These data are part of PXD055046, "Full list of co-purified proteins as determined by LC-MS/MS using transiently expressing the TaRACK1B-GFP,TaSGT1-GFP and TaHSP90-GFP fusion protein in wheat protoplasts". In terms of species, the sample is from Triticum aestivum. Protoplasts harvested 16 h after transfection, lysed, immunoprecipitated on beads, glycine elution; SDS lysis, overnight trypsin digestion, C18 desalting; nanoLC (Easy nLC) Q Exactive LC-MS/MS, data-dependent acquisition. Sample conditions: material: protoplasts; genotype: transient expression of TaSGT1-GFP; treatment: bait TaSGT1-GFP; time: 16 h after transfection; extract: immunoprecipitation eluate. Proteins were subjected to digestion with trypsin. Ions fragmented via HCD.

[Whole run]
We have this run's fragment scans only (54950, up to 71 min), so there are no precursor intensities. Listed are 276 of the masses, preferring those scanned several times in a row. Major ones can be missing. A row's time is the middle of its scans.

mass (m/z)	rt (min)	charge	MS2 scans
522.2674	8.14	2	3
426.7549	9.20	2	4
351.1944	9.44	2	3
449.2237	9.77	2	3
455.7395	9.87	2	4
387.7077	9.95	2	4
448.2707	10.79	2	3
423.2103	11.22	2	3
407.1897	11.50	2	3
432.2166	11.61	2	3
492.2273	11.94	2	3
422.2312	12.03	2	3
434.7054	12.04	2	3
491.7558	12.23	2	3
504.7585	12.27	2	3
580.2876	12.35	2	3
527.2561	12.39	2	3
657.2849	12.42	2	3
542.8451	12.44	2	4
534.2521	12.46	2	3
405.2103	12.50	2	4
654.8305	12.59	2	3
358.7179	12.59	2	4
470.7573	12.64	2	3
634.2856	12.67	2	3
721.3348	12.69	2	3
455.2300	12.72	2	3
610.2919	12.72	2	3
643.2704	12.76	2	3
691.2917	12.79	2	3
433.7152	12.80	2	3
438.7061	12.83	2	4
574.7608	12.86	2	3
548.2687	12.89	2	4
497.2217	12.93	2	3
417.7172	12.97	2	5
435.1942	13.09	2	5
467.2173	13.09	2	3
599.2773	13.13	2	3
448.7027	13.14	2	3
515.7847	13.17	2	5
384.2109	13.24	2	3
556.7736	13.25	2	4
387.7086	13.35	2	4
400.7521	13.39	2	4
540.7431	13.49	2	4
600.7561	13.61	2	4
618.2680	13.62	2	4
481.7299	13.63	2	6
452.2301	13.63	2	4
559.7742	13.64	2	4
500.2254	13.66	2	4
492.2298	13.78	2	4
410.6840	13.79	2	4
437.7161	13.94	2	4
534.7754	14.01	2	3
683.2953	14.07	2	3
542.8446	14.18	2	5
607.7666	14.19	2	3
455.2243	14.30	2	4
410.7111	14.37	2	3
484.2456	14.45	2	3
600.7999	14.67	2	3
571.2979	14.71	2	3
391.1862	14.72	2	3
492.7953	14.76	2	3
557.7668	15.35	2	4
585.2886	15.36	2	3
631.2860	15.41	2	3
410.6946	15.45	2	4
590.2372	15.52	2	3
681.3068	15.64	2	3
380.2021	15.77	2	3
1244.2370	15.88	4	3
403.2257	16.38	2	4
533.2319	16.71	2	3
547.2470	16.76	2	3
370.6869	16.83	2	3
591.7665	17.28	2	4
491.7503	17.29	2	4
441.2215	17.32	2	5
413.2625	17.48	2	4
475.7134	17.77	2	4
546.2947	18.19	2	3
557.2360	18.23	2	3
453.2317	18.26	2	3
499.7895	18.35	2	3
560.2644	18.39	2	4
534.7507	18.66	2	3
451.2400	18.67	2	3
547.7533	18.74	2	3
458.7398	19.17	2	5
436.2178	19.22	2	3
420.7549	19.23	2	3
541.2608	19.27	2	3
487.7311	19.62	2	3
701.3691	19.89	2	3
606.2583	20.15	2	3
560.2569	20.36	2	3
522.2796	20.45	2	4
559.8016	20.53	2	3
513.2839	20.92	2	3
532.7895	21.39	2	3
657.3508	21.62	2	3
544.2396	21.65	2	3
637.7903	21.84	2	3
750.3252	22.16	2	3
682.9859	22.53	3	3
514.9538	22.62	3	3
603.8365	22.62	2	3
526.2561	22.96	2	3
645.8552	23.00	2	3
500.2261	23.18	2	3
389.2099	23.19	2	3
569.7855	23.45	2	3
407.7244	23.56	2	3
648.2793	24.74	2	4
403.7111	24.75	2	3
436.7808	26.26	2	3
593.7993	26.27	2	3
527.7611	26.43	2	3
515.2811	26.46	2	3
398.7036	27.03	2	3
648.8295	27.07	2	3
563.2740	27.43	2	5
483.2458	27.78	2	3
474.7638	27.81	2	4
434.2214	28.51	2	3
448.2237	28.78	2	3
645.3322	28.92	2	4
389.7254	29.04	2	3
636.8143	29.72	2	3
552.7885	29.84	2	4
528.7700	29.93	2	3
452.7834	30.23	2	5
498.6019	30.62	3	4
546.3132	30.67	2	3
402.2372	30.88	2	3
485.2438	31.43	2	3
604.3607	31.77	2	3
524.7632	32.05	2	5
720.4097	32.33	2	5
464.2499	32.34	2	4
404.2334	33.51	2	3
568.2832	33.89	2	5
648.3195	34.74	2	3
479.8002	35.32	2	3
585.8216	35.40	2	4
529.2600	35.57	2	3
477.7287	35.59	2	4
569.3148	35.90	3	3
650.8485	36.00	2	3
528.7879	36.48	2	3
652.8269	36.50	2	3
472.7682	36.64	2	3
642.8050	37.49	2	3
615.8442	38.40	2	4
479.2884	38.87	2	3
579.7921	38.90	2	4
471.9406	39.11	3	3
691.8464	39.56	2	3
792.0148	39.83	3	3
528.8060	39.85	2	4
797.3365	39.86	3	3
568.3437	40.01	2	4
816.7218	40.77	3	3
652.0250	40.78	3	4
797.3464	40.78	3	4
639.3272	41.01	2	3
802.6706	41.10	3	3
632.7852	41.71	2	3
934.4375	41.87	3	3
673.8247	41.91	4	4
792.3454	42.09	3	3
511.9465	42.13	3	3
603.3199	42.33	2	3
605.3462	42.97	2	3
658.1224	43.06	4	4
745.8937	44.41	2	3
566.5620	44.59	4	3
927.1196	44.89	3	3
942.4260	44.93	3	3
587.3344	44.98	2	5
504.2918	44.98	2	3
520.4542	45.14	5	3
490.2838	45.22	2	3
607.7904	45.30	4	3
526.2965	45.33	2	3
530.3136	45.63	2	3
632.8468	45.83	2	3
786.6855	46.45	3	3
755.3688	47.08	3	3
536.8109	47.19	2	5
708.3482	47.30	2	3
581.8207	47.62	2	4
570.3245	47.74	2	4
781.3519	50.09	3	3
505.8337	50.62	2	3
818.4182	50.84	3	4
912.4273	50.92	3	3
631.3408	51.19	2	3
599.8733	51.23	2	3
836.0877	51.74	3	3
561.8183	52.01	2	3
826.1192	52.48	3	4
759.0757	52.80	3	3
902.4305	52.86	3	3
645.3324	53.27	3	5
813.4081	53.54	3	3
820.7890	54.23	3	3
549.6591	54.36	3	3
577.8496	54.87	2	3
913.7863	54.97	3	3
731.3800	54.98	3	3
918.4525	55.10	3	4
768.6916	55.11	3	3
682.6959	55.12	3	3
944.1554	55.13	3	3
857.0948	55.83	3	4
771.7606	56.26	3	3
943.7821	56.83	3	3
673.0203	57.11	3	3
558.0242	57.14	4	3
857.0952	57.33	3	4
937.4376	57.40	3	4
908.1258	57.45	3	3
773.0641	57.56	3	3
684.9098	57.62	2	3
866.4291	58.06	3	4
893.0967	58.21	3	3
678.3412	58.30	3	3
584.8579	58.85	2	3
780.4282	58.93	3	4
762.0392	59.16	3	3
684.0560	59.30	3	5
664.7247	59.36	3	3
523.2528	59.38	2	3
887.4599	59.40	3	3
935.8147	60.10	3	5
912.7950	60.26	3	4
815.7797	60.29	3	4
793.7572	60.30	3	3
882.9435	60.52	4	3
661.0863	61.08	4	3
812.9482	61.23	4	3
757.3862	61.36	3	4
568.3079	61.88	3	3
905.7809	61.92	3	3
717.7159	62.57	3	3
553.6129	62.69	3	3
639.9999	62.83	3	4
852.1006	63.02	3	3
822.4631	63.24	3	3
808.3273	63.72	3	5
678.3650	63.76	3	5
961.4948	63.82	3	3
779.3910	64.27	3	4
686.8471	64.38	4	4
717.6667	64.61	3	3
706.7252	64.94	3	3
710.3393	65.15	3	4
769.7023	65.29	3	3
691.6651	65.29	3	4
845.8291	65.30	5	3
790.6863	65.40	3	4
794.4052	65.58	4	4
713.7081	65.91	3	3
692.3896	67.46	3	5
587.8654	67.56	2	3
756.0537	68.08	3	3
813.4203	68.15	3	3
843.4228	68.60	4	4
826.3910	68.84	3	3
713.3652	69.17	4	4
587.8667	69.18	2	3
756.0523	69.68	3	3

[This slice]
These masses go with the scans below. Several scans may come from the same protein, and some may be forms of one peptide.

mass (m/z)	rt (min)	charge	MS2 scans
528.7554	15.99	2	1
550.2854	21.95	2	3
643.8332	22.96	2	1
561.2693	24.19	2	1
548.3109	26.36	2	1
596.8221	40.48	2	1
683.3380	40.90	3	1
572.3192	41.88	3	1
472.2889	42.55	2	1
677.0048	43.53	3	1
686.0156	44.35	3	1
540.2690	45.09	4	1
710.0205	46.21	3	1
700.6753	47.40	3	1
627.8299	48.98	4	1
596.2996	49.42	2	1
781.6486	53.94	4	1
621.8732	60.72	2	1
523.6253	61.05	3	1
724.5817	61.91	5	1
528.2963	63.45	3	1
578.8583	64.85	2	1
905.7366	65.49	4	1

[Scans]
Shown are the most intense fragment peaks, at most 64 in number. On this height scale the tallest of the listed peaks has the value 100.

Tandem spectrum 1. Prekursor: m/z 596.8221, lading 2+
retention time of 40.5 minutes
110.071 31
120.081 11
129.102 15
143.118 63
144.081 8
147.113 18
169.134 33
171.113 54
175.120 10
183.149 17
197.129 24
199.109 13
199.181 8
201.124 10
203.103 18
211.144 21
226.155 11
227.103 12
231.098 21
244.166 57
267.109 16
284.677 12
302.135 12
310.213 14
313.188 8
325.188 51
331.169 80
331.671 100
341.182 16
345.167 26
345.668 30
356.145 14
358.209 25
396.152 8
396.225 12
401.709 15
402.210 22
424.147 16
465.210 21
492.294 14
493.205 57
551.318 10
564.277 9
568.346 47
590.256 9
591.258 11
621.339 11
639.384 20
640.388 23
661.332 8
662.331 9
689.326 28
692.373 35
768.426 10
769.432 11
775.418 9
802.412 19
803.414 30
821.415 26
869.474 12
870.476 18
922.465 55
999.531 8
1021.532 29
Ions assigned: 175.120: y(1) | 492.294: y(4) | 621.339: y(5) | 692.373: y(6) | 821.415: y(7) | 922.465: y(8) | 1021.532: y(9) | 171.113: b(2) | 402.210: y(7)-H2O++ | 143.118: a(2) | 302.135: int. TEA | 120.081: immonium F
Candidates, best first:
1. AVVTEAEFLGR at M+1 | 0.99

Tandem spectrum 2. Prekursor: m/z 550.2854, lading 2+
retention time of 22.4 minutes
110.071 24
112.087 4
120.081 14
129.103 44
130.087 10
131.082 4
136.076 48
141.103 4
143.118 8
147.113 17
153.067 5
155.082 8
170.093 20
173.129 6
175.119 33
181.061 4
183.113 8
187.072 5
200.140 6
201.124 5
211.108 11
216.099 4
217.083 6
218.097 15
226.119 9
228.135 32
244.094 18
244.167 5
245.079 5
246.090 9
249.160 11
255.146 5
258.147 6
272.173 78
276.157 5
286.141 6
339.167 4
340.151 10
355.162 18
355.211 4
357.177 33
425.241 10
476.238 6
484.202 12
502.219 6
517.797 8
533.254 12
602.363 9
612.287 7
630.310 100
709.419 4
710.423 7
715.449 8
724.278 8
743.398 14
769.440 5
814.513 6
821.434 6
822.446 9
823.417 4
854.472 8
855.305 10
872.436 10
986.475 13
Ions assigned: 147.113: y(1) | 276.157: y(2) | 476.238: y(4) | 533.254: y(5) | 630.310: y(6) | 743.398: y(7) | 872.436: y(8) | 986.475: y(9) | 228.135: b(2) | 357.177: b(3) | 129.103: y(1)-H2O | 130.087: y(1)-NH3 | 258.147: y(2)-H2O | 211.108: b(2)-NH3 | 339.167: b(3)-H2O | 340.151: b(3)-NH3 | 200.140: a(2) | 226.119: int. PGA | 355.162: int. PGAE | 484.202: int. PGAEE
Candidates, best first:
1. INELPGAEEK | 0.99

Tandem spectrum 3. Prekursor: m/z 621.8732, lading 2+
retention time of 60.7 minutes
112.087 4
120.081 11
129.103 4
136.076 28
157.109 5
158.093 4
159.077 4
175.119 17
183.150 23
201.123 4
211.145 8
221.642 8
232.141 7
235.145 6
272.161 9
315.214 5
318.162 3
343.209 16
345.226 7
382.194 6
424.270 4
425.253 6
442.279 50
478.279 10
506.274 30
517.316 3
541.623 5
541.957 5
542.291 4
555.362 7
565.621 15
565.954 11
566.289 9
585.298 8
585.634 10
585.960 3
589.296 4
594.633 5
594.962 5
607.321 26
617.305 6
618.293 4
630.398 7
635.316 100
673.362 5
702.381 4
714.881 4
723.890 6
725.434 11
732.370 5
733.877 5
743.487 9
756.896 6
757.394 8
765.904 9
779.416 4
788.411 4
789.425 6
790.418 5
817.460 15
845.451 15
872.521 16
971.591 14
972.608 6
Ions assigned: 175.119: y(1) | 517.316: y(4) | 630.398: y(5) | 743.487: y(6) | 872.521: y(7) | 971.591: y(8) | 159.077: b(2) | 272.161: b(3) | 157.109: y(1)-H2O | 158.093: y(1)-NH3 | 112.087: immonium R-NH3
Candidates, best first:
1. TGIVEILQTLR | 0.90

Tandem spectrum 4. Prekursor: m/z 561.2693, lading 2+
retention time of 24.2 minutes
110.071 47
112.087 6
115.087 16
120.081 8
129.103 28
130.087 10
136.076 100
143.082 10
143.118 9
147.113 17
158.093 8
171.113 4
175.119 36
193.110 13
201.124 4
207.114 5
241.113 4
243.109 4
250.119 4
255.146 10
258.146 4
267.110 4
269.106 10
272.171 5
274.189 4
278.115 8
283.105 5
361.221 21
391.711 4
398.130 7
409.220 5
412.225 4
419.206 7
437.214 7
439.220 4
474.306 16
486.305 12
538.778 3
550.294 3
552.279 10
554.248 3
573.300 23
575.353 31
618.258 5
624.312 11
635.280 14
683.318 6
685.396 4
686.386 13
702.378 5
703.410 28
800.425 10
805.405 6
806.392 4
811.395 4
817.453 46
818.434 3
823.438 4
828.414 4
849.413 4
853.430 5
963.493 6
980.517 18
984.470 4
Ions assigned: 147.113: y(1) | 439.220: y(3) | 554.248: y(4) | 853.430: y(7) | 984.470: y(8) | 269.106: b(2) | 683.318: b(6) | 129.103: y(1)-H2O | 130.087: y(1)-NH3 | 258.146: y(2)-H2O | 241.113: a(2) | 110.071: immonium H | 136.076: immonium Y
Candidates, best first:
1. HMSLVDYEK | 0.99
Apparently also in the isolation window: GLEHIPDSVR, 2+, precursor 561.80. Ions: 171.113: b(2) | 175.119: y(1) | 274.189: y(2) | 361.221: y(3) | 437.214: b(4) | 573.300: y(5) | 686.386: y(6) | 823.438: y(7) | 849.413: b(8)

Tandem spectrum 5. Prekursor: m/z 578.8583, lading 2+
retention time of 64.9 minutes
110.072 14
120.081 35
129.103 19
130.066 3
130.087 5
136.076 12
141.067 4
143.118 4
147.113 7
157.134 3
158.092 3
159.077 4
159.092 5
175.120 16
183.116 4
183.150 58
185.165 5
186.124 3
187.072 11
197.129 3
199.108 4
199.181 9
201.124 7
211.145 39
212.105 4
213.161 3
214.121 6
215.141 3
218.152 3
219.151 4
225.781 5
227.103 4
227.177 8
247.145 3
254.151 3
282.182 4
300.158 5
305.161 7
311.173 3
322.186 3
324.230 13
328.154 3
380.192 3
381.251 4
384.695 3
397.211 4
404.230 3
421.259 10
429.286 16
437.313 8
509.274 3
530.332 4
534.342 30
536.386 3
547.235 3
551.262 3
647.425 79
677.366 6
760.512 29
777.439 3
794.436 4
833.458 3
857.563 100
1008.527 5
Ions assigned: 175.120: y(1) | 322.186: y(2) | 421.259: y(3) | 534.342: y(4) | 647.425: y(5) | 760.512: y(6) | 857.563: y(7) | 429.286: y(7)++ | 187.072: b(2) | 300.158: b(3) | 397.211: b(4) | 158.092: y(1)-NH3 | 305.161: y(2)-NH3 | 404.230: y(3)-NH3 | 159.077: a(2) | 183.150: int. IP-CO | 185.165: int. IV-CO | 199.181: int. II-CO | 211.145: int. IP | 213.161: int. IV | 219.151: int. VF-CO | 227.177: int. II | 247.145: int. VF | 324.230: int. IPI | 437.313: int. IPII | 536.386: int. PIIIV | 120.081: immonium F
Candidates, best first:
1. ADIPIIIVFR | 0.99

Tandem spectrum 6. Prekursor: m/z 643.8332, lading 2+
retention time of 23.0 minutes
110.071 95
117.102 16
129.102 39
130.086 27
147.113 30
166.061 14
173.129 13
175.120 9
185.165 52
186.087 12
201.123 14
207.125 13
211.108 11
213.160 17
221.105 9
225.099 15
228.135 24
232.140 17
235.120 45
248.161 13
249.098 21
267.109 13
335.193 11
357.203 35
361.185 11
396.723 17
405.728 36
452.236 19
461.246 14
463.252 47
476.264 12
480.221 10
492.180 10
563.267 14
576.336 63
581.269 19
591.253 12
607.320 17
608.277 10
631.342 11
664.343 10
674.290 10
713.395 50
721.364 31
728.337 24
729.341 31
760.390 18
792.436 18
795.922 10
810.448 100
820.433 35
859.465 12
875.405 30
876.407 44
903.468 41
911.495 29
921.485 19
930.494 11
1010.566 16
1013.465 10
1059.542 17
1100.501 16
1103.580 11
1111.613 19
Ions assigned: 147.113: y(1) | 631.342: y(7) | 760.390: y(8) | 859.465: y(9) | 930.494: y(10) | 1059.542: y(11) | 228.135: b(2) | 129.102: y(1)-H2O | 130.086: y(1)-NH3 | 201.123: y(2)-NH3 | 211.108: b(2)-NH3
Candidates, best first:
1. VQEAVEGAVEGAK | 0.90
Apparently also in the isolation window: LVQHENVTVTPHLGASTK, 3+, precursor 644.35. Ions: 213.160: b(2) | 248.161: y(2) | 335.193: y(3) | 463.252: y(5) | 576.336: y(6) | 607.320: b(5) | 713.395: y(7) | 721.364: b(6) | 810.448: y(8) | 820.433: b(7) | 911.495: y(9) | 921.485: b(8) | 1010.566: y(10) | 1111.613: y(11)

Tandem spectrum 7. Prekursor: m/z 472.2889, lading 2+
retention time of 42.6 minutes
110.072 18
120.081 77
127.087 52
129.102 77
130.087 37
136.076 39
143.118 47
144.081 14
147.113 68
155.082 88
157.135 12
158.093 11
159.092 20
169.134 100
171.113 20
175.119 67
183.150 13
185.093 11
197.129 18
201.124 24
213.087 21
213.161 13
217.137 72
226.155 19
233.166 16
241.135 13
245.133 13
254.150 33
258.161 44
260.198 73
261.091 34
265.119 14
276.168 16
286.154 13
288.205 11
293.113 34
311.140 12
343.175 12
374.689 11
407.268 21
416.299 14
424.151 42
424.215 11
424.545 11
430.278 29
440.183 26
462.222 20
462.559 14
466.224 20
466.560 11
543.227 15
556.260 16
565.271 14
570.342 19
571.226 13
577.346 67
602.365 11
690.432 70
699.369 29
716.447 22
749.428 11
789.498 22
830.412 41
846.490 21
Ions assigned: 175.119: y(1) | 430.278: y(4) | 577.346: y(5) | 690.432: y(6) | 789.498: y(7) | 155.082: b(2) | 254.150: b(3) | 158.093: y(1)-NH3 | 127.087: a(2) | 226.155: a(3) | 120.081: immonium F
Candidates, best first:
1. GPVIFGVVR | 0.99

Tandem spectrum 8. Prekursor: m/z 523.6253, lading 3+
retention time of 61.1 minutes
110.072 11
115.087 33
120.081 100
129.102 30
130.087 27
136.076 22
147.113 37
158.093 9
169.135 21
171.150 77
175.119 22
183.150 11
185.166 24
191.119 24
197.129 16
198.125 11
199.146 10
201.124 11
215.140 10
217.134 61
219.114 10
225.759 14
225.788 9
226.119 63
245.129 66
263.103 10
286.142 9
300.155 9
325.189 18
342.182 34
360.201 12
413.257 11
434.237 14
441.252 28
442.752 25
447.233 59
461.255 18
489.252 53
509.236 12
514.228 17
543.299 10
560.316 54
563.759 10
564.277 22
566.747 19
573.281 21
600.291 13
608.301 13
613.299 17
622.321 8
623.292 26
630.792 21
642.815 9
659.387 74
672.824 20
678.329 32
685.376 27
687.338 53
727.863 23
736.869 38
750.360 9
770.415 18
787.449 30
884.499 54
Ions assigned: 175.119: y(1) | 360.201: y(3) | 447.233: y(4) | 560.316: y(5) | 659.387: y(6) | 787.449: y(7) | 884.499: y(8) | 442.752: y(8)++ | 245.129: b(2) | 342.182: b(3) | 489.252: b(4) | 685.376: b(6) | 158.093: y(1)-NH3 | 770.415: y(7)-NH3 | 434.237: y(8)-NH3++ | 217.134: a(2) | 461.255: a(4) | 169.135: int. PV-CO | 197.129: int. PV | 198.125: int. PQ-CO | 201.124: int. IS | 226.119: int. PQ | 325.189: int. VPQ | 441.252: int. PFPV | 120.081: immonium F
Candidates, best first:
1. PFPFPVPQVISANR | 0.99

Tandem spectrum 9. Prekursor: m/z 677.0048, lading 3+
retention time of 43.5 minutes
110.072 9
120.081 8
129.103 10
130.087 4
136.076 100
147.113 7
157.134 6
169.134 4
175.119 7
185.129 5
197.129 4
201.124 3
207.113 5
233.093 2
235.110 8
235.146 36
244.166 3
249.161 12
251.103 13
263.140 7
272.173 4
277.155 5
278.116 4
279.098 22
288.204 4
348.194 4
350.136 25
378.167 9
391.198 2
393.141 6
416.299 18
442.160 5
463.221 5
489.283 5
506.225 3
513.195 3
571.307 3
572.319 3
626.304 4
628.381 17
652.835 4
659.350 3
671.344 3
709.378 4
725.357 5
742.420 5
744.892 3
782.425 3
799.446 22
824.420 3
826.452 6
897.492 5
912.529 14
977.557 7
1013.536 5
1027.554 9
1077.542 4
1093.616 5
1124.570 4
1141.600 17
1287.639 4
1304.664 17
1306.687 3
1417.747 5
Ions assigned: 147.113: y(1) | 416.299: y(3) | 628.381: y(5) | 742.420: y(6) | 799.446: y(7) | 912.529: y(8) | 1027.554: y(9) | 1141.600: y(10) | 571.307: y(10)++ | 1304.664: y(11) | 652.835: y(11)++ | 1417.747: y(12) | 709.378: y(12)++ | 744.892: y(13)++ | 263.140: b(2) | 378.167: b(3) | 725.357: b(6) | 129.103: y(1)-H2O | 130.087: y(1)-NH3 | 782.425: y(7)-NH3 | 1124.570: y(10)-NH3 | 1287.639: y(11)-NH3 | 235.146: a(2) | 157.134: int. AL-CO | 185.129: int. AL | 207.113: int. YA-CO | 235.110: int. YA | 249.161: int. LY-CO | 251.103: int. YD-CO | 277.155: int. LY | 278.116: int. YN | 279.098: int. YD | 348.194: int. YAL | 350.136: int. DYA | 391.198: int. LYN | 393.141: int. YND | 442.160: int. YDY | 463.221: int. DYAL | 506.225: int. LYND | 136.076: immonium Y
Candidates, best first:
1. VYDYALYNDLGNPDLRK | 0.99

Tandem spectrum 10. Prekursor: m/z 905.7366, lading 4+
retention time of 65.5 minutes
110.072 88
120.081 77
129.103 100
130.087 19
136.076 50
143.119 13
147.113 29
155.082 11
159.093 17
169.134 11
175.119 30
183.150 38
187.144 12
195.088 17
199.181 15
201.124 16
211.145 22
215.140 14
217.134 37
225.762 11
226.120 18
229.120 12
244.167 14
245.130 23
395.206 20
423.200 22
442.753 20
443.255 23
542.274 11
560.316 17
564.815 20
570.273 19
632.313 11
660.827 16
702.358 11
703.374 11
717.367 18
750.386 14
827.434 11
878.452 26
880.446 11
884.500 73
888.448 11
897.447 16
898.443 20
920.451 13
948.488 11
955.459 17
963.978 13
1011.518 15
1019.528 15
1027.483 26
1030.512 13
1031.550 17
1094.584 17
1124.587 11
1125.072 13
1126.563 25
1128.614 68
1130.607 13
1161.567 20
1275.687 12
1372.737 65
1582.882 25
Ions assigned: 175.119: y(1) | 560.316: y(5) | 884.500: y(8) | 442.753: y(8)++ | 1027.483: b(10) | 1126.563: b(11) | 632.313: b(12)++ | 660.827: b(13)++ | 717.367: b(14)++ | 215.140: a(2) | 423.200: int. ADVH | 110.072: immonium H | 120.081: immonium F | 443.255: y(8)++ M+1
Candidates, best first:
1. LEGHFGSLADVHGLFDTNAKPIAFPVPQVISANR at M+2 | 0.55

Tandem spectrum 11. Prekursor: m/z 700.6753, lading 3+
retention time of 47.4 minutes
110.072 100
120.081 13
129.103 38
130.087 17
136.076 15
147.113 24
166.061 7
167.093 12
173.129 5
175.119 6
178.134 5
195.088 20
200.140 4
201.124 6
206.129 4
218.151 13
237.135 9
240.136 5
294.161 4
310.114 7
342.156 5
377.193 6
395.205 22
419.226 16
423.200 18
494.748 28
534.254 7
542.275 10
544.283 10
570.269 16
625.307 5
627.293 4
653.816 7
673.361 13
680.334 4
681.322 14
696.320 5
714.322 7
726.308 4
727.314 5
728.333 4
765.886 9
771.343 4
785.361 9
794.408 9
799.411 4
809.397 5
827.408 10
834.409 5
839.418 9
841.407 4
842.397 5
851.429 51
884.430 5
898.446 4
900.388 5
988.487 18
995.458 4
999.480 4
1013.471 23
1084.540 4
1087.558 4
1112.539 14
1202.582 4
Ions assigned: 147.113: y(1) | 218.151: y(2) | 419.226: y(4) | 534.254: y(5) | 681.322: y(6) | 794.408: y(7) | 851.429: y(8) | 988.487: y(9) | 494.748: y(9)++ | 1087.558: y(10) | 544.283: y(10)++ | 1202.582: y(11) | 765.886: y(15)++ | 839.418: y(16)++ | 423.200: b(4) | 570.269: b(5) | 627.293: b(6) | 714.322: b(7) | 827.408: b(8) | 898.446: b(9) | 1013.471: b(10) | 1112.539: b(11) | 625.307: b(12)++ | 653.816: b(13)++ | 841.407: b(16)++ | 129.103: y(1)-H2O | 130.087: y(1)-NH3 | 200.140: y(2)-H2O | 834.409: y(8)-NH3 | 809.397: b(8)-H2O | 995.458: b(10)-H2O | 201.124: a(2) | 395.205: a(4) | 542.275: a(5) | 799.411: a(8) | 1084.540: a(11) | 167.093: int. GH-CO | 195.088: int. GH | 237.135: int. VH | 310.114: int. DGH | 342.156: int. GHF | 110.072: immonium H | 120.081: immonium F
Candidates, best first:
1. LDGHFGSLADVHGLFDSNAK | 0.99

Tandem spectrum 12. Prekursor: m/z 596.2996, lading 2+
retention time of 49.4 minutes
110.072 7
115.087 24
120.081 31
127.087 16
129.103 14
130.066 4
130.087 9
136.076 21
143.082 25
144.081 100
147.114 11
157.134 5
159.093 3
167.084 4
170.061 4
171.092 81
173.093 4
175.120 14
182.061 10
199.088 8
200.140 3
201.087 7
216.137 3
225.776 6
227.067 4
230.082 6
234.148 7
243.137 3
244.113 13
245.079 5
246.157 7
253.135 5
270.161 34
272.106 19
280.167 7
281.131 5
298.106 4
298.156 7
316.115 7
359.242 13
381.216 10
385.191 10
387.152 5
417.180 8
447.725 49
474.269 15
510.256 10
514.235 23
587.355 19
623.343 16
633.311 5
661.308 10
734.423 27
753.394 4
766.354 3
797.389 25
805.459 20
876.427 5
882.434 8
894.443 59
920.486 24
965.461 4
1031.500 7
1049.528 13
Ions assigned: 175.120: y(1) | 246.157: y(2) | 359.242: y(3) | 474.269: y(4) | 587.355: y(5) | 734.423: y(6) | 805.459: y(7) | 920.486: y(8) | 1049.528: y(9) | 143.082: b(2) | 387.152: b(4) | 115.087: a(2) | 298.106: int. AED-H2O | 316.115: int. AED | 120.081: immonium F
Candidates, best first:
1. AAEDAFLDLAR | 0.90

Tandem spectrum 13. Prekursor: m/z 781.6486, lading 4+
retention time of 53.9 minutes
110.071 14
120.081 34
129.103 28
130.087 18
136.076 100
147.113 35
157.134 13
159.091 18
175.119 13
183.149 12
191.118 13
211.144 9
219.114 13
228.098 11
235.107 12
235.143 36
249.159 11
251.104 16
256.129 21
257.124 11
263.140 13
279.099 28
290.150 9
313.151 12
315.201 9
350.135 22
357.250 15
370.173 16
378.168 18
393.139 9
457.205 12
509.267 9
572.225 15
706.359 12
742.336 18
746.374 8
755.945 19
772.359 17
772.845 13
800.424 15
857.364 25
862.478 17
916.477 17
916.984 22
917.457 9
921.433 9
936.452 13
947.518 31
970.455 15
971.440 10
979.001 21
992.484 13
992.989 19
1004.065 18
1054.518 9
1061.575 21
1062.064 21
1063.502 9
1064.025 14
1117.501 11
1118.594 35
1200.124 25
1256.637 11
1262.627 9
Ions assigned: 147.113: y(1) | 755.945: y(14)++ | 947.518: y(18)++ | 1004.065: y(19)++ | 1061.575: y(20)++ | 1118.594: y(21)++ | 1200.124: y(22)++ | 800.424: y(22)+++ | 263.140: b(2) | 378.168: b(3) | 1117.501: b(9) | 129.103: y(1)-H2O | 130.087: y(1)-NH3 | 235.143: a(2) | 350.135: int. DYA | 136.076: immonium Y
Candidates, best first:
1. VYDYALYNDLGNPDLREDLARPVLGGSK | 0.90

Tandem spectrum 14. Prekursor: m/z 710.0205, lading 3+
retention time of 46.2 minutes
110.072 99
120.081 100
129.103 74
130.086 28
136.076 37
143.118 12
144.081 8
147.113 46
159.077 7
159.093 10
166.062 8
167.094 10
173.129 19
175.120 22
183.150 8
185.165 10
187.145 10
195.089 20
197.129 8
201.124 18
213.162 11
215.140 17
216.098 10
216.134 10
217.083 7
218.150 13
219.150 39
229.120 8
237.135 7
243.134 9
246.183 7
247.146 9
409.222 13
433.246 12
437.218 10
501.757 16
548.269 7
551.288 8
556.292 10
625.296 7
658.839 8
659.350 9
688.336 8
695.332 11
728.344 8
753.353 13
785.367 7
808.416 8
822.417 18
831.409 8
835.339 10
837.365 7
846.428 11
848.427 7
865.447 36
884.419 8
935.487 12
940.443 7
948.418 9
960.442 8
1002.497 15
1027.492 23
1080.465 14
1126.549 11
Ions assigned: 147.113: y(1) | 218.150: y(2) | 433.246: y(4) | 548.269: y(5) | 695.332: y(6) | 808.416: y(7) | 865.447: y(8) | 1002.497: y(9) | 501.757: y(9)++ | 551.288: y(10)++ | 846.428: y(16)++ | 243.134: b(2) | 437.218: b(4) | 728.344: b(7) | 1027.492: b(10) | 1126.549: b(11) | 848.427: b(16)++ | 129.103: y(1)-H2O | 130.086: y(1)-NH3 | 201.124: y(2)-NH3 | 215.140: a(2) | 409.222: a(4) | 167.094: int. GH-CO | 195.089: int. GH | 216.098: int. TN | 217.083: int. DT | 237.135: int. VH | 110.072: immonium H | 120.081: immonium F
Candidates, best first:
1. LEGHFGSLADVHGLFDTNAK | 0.99

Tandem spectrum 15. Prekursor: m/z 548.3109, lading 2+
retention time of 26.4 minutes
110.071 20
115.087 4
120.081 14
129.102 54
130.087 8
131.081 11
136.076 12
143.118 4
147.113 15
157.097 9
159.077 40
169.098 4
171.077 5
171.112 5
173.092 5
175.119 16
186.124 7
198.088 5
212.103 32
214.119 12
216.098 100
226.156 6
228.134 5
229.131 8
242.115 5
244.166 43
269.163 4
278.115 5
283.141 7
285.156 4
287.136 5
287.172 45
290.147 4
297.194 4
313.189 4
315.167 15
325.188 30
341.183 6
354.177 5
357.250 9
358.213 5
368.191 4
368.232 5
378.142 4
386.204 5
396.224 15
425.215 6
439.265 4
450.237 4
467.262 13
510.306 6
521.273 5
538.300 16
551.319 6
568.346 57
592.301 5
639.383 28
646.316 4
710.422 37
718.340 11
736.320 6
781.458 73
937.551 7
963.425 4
Ions assigned: 147.113: y(1) | 244.166: y(2) | 357.250: y(3) | 568.346: y(5) | 639.383: y(6) | 710.422: y(7) | 781.458: y(8) | 937.551: y(10) | 159.077: b(2) | 216.098: b(3) | 315.167: b(4) | 386.204: b(5) | 129.102: y(1)-H2O | 130.087: y(1)-NH3 | 226.156: y(2)-H2O | 551.319: y(5)-NH3 | 198.088: b(3)-H2O | 368.191: b(5)-H2O | 131.081: a(2) | 287.172: a(4) | 143.118: int. VA-CO | 157.097: int. GV | 169.098: int. AP | 171.112: int. VA | 212.103: int. PN | 214.119: int. GGV | 228.134: int. NL | 283.141: int. APN | 285.156: int. GGVA | 313.189: int. VAAA | 325.188: int. PNL | 354.177: int. AAPN | 396.224: int. APNL
Candidates, best first:
1. TGGVAAAPNLPK | 0.99

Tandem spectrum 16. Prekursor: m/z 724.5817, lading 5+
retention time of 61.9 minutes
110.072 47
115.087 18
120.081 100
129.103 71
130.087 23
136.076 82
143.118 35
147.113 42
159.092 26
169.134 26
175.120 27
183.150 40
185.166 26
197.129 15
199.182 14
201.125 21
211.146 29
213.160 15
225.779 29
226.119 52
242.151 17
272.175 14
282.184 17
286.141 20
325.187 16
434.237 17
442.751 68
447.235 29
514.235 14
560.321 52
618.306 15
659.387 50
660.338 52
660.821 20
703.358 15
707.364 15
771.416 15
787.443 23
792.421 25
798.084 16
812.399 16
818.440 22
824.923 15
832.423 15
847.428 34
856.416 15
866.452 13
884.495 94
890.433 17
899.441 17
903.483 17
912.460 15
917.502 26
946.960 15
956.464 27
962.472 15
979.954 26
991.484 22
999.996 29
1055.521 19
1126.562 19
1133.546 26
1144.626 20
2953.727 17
Ions assigned: 175.120: y(1) | 447.235: y(4) | 560.321: y(5) | 659.387: y(6) | 787.443: y(7) | 884.495: y(8) | 442.751: y(8)++ | 912.460: b(9) | 1126.562: b(11) | 660.821: b(13)++ | 991.484: b(19)++ | 1055.521: b(20)++ | 434.237: y(8)-NH3++ | 946.960: b(18)-H2O++ | 282.184: int. PIA | 286.141: int. ADV | 325.187: int. VPQ | 110.072: immonium H | 120.081: immonium F
Candidates, best first:
1. LEGHFGSLADVHGLFDTNAKPIAFPVPQVISANR at M+1 | 0.85

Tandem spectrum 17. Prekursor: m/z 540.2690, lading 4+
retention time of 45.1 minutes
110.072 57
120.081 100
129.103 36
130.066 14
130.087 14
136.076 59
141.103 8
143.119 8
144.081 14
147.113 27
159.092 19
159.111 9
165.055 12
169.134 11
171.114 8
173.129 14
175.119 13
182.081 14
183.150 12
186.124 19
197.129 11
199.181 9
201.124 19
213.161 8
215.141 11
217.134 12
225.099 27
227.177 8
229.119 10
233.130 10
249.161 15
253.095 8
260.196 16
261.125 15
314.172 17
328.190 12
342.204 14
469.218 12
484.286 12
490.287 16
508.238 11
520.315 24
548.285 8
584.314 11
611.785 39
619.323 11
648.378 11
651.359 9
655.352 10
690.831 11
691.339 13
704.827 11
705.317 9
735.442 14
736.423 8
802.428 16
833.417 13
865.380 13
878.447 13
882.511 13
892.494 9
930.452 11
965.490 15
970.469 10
Ions assigned: 147.113: y(1) | 260.196: y(2) | 520.315: y(4) | 651.359: y(5) | 548.285: b(4) | 619.323: b(5) | 833.417: b(7) | 970.469: b(8) | 611.785: b(10)++ | 704.827: b(11)++ | 129.103: y(1)-H2O | 130.087: y(1)-NH3 | 110.072: immonium H | 136.076: immonium Y | 159.092: immonium W
Candidates, best first:
1. DRLYAVDHHDWVMPYLK | 0.99

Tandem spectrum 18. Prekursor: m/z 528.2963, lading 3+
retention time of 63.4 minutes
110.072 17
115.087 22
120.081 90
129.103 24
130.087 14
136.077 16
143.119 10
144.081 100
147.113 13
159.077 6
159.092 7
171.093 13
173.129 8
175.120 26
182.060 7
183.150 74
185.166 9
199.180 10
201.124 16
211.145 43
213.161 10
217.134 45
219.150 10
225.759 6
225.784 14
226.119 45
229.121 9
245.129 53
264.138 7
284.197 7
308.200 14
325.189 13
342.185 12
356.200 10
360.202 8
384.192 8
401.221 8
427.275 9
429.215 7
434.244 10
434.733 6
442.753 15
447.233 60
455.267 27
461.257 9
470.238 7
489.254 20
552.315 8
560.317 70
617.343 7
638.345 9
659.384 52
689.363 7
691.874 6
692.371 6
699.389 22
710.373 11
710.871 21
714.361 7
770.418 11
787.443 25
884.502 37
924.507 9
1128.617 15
Ions assigned: 175.120: y(1) | 360.202: y(3) | 447.233: y(4) | 560.317: y(5) | 659.384: y(6) | 787.443: y(7) | 884.502: y(8) | 442.753: y(8)++ | 1128.617: y(10) | 638.345: y(11)++ | 211.145: b(2) | 308.200: b(3) | 455.267: b(4) | 552.315: b(5) | 699.389: b(6) | 924.507: b(8) | 429.215: y(4)-H2O | 770.418: y(7)-NH3 | 434.244: y(8)-NH3++ | 183.150: a(2) | 427.275: a(4) | 159.077: int. SA | 173.129: int. IS-CO | 185.166: int. VI-CO | 201.124: int. IS | 213.161: int. VI | 217.134: int. PF-CO | 226.119: int. PQ | 245.129: int. PF | 325.189: int. PQV | 342.185: int. PFP | 470.238: int. PFPQ | 489.254: int. PFPF | 714.361: int. PFPFPQ | 120.081: immonium F
Candidates, best first:
1. PIPFPFPQVISANR | 0.99

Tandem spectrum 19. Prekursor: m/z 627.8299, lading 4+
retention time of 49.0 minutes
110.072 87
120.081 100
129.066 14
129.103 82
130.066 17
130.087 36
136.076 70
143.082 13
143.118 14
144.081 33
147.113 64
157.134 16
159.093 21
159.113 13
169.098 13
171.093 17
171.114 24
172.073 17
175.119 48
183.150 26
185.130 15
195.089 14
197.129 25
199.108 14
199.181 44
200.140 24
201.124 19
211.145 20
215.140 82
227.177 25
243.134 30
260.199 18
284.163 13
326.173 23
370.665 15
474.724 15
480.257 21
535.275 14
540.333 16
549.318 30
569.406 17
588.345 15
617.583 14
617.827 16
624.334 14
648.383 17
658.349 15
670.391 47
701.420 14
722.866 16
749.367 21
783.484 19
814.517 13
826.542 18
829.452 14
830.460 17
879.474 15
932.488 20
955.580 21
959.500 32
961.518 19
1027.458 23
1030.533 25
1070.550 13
Ions assigned: 175.119: y(1) | 932.488: y(8) | 535.275: y(9)++ | 722.866: y(12)++ | 195.089: b(2) | 549.318: b(5) | 648.383: b(6) | 701.420: b(7)-H2O | 830.460: b(8)-H2O | 110.072: immonium H | 120.081: immonium F
Candidates, best first:
1. HGLLQVAETLDFLHNNAHLAHR at M+2 | 0.75

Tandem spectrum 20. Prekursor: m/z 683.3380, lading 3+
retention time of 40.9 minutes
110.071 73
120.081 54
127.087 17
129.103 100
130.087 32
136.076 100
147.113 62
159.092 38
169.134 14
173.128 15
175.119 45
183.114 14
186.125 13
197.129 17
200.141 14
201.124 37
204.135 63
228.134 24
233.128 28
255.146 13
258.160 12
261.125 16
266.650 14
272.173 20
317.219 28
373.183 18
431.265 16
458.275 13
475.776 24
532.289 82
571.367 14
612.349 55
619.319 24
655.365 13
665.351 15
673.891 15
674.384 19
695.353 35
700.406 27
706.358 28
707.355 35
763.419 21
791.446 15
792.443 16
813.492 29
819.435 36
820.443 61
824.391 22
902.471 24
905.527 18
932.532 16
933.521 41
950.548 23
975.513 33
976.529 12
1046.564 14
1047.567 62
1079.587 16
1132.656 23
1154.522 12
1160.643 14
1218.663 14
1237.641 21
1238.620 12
Ions assigned: 175.119: y(1) | 272.173: y(2) | 532.289: y(4) | 266.650: y(4)++ | 695.353: y(5) | 824.391: y(6) | 1154.522: y(10) | 902.471: y(16)++ | 255.146: y(2)-NH3 | 763.419: b(7)-H2O | 933.521: b(9)-H2O | 228.134: int. LGG | 136.076: immonium Y
Candidates, best first:
1. EDLARPVLGGSEEYPYPR | 0.90
Apparently also in the isolation window: RTDGIYIINLGK, 2+, precursor 681.89. Ions: 147.113: y(1) | 204.135: y(2) | 317.219: y(3) | 373.183: b(3) | 431.265: y(4) | 706.358: b(6) | 819.435: b(7) | 1046.564: b(9)

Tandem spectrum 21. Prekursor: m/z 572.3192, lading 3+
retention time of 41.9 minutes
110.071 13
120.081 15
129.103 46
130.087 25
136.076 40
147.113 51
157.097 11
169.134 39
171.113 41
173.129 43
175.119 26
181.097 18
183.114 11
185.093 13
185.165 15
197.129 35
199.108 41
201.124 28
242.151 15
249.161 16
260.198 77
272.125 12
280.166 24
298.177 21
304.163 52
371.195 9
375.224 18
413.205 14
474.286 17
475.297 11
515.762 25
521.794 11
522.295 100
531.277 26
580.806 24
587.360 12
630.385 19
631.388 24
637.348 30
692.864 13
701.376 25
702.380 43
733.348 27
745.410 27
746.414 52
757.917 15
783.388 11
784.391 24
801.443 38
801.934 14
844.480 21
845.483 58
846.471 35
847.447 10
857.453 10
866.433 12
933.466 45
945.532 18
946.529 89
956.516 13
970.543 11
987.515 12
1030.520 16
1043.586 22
Ions assigned: 175.119: y(1) | 304.163: y(2) | 531.277: y(10)++ | 580.806: y(11)++ | 637.348: y(12)++ | 701.376: y(13)++ | 757.917: y(14)++ | 801.443: y(15)++ | 201.124: b(2) | 692.864: y(13)-NH3++ | 183.114: b(2)-H2O | 173.129: a(2)
Candidates, best first:
1. LSLQLVSATVAGRDER | 0.99

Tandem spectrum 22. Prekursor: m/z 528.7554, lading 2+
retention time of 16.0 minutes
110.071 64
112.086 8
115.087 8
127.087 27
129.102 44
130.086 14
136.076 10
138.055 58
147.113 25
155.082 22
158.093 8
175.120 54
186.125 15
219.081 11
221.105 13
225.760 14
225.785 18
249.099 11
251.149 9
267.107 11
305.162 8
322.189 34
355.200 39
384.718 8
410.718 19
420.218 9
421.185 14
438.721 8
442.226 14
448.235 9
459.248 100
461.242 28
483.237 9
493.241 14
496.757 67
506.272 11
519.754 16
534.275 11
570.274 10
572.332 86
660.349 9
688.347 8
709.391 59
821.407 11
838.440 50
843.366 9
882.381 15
Ions assigned: 175.120: y(1) | 322.189: y(2) | 459.248: y(3) | 572.332: y(4) | 709.391: y(5) | 355.200: y(5)++ | 838.440: y(6) | 493.241: y(7)++ | 219.081: b(2) | 158.093: y(1)-NH3 | 305.162: y(2)-NH3 | 442.226: y(3)-NH3 | 821.407: y(6)-NH3 | 410.718: y(6)-H2O++ | 461.242: y(7)-CH4SO++ | 155.082: b(2)-CH4SO | 421.185: b(4)-CH4SO | 496.757: precursor-CH4SO++ | 519.754: precursor-H2O++ | 249.099: int. EH-H2O | 251.149: int. HL | 267.107: int. EH | 110.071: immonium H | 112.086: immonium R-NH3
Candidates, best first:
1. AM[+15.9949]EHLHFR | 0.99

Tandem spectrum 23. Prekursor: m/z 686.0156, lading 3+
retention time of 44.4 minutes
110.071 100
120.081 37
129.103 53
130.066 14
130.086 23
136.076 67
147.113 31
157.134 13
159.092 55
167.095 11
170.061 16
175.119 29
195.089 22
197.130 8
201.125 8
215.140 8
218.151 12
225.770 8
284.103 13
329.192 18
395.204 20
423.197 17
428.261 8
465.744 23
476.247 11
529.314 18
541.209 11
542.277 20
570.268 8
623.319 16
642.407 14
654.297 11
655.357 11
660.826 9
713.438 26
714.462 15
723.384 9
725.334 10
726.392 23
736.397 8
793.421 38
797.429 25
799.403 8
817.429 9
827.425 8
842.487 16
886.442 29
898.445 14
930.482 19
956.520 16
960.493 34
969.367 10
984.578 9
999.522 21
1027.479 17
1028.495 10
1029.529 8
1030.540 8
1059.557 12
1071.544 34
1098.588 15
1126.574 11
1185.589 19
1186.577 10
Ions assigned: 147.113: y(1) | 218.151: y(2) | 476.247: y(5) | 623.319: y(6) | 736.397: y(7) | 793.421: y(8) | 930.482: y(9) | 465.744: y(9)++ | 1029.529: y(10) | 817.429: y(16)++ | 423.197: b(4) | 570.268: b(5) | 898.445: b(9) | 1027.479: b(10) | 1126.574: b(11) | 660.826: b(13)++ | 129.103: y(1)-H2O | 130.086: y(1)-NH3 | 201.125: a(2) | 395.204: a(4) | 542.277: a(5) | 110.071: immonium H | 120.081: immonium F | 1030.540: y(10) M+1
Candidates, best first:
1. LDGHFGSLAEVHGLFGSNAK | 0.99

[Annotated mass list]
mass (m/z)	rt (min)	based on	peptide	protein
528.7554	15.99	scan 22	AM[+15.9949]EHLHFR	DNA-directed RNA polymerase subunit beta (A0A341W6K0)
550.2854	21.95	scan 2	INELPGAEEK	a variant or close relative of Lipoxygenase (A0A3B6B7P9)
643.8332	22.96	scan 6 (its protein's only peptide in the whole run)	VQEAVEGAVEGAK	Uncharacterized protein (A0A3B6CBN7) (rests on one peptide)
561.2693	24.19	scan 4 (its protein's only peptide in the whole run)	HMSLVDYEK	Myb-like domain-containing protein (A0A9R1MUB8) (rests on one peptide)
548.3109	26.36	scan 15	TGGVAAAPNLPK	a variant or close relative of Lipoxygenase (A0A3B6B7P9)
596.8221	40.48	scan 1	AVVTEAEFLGR at M+1	a variant or close relative of Lipoxygenase (A0A3B6B7P9)
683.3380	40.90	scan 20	EDLARPVLGGSEEYPYPR	Lipoxygenase (A0A3B6B7P9)
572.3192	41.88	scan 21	LSLQLVSATVAGRDER	Lipoxygenase (A0A3B6B7P9)
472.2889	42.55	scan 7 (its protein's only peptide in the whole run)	GPVIFGVVR	Superoxide dismutase copper chaperone (A0A9R1E3C1) (rests on one peptide)
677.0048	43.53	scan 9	VYDYALYNDLGNPDLRK	a variant or close relative of Lipoxygenase (A0A3B6B7P9)
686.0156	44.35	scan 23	LDGHFGSLAEVHGLFGSNAK	a variant or close relative of Lipoxygenase (A0A3B6B7P9)
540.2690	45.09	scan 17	DRLYAVDHHDWVMPYLK	a variant or close relative of Lipoxygenase (A0A3B6B7P9)
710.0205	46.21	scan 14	LEGHFGSLADVHGLFDTNAK	Lipoxygenase (A0A3B6B7P9)
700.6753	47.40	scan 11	LDGHFGSLADVHGLFDSNAK	a variant or close relative of Lipoxygenase (A0A3B6B7P9)
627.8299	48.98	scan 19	HGLLQVAETLDFLHNNAHLAHR at M+2 (uncertain)	Protein kinase domain-containing protein (A0A3B6GWL3), if the peptide is right
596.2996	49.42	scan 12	AAEDAFLDLAR	Protein kinase domain-containing protein (A0A3B6GWL3)
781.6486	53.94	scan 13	VYDYALYNDLGNPDLREDLARPVLGGSK	a variant or close relative of Lipoxygenase (A0A3B6B7P9)
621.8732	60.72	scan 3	TGIVEILQTLR	Protein kinase domain-containing protein (A0A3B6GWL3)
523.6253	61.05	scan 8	PFPFPVPQVISANR	a variant or close relative of Lipoxygenase (A0A3B6B7P9)
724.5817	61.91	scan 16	LEGHFGSLADVHGLFDTNAKPIAFPVPQVISANR at M+1	Lipoxygenase (A0A3B6B7P9)
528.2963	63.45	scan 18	PIPFPFPQVISANR	a variant or close relative of Lipoxygenase (A0A3B6B7P9)
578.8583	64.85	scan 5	ADIPIIIVFR	DNA-directed RNA polymerase subunit beta (A0A341W6K0)
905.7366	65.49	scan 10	LEGHFGSLADVHGLFDTNAKPIAFPVPQVISANR at M+2 (uncertain)	Lipoxygenase (A0A3B6B7P9), if the peptide is right

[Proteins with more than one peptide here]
- Scans 1, 2, 8, 9, 11, 13, 14, 15, 16, 17, 18, 20, 21 and 23: 14 peptides of Lipoxygenase (LOC123190851, A0A3B6B7P9) or of its close relatives. Scan 10 may belong here too.
- Scans 3 and 12: 2 peptides of Protein kinase domain-containing protein (LOC123078568, A0A3B6GWL3). These scans cover residues 95-105 and 539-549 of its 967 residues. Scan 19 may belong here too.
- Scans 5 and 22: 2 peptides of DNA-directed RNA polymerase subunit beta (LOC123122719, A0A341W6K0). These scans cover residues 303-312 and 803-810 of its 1221 residues.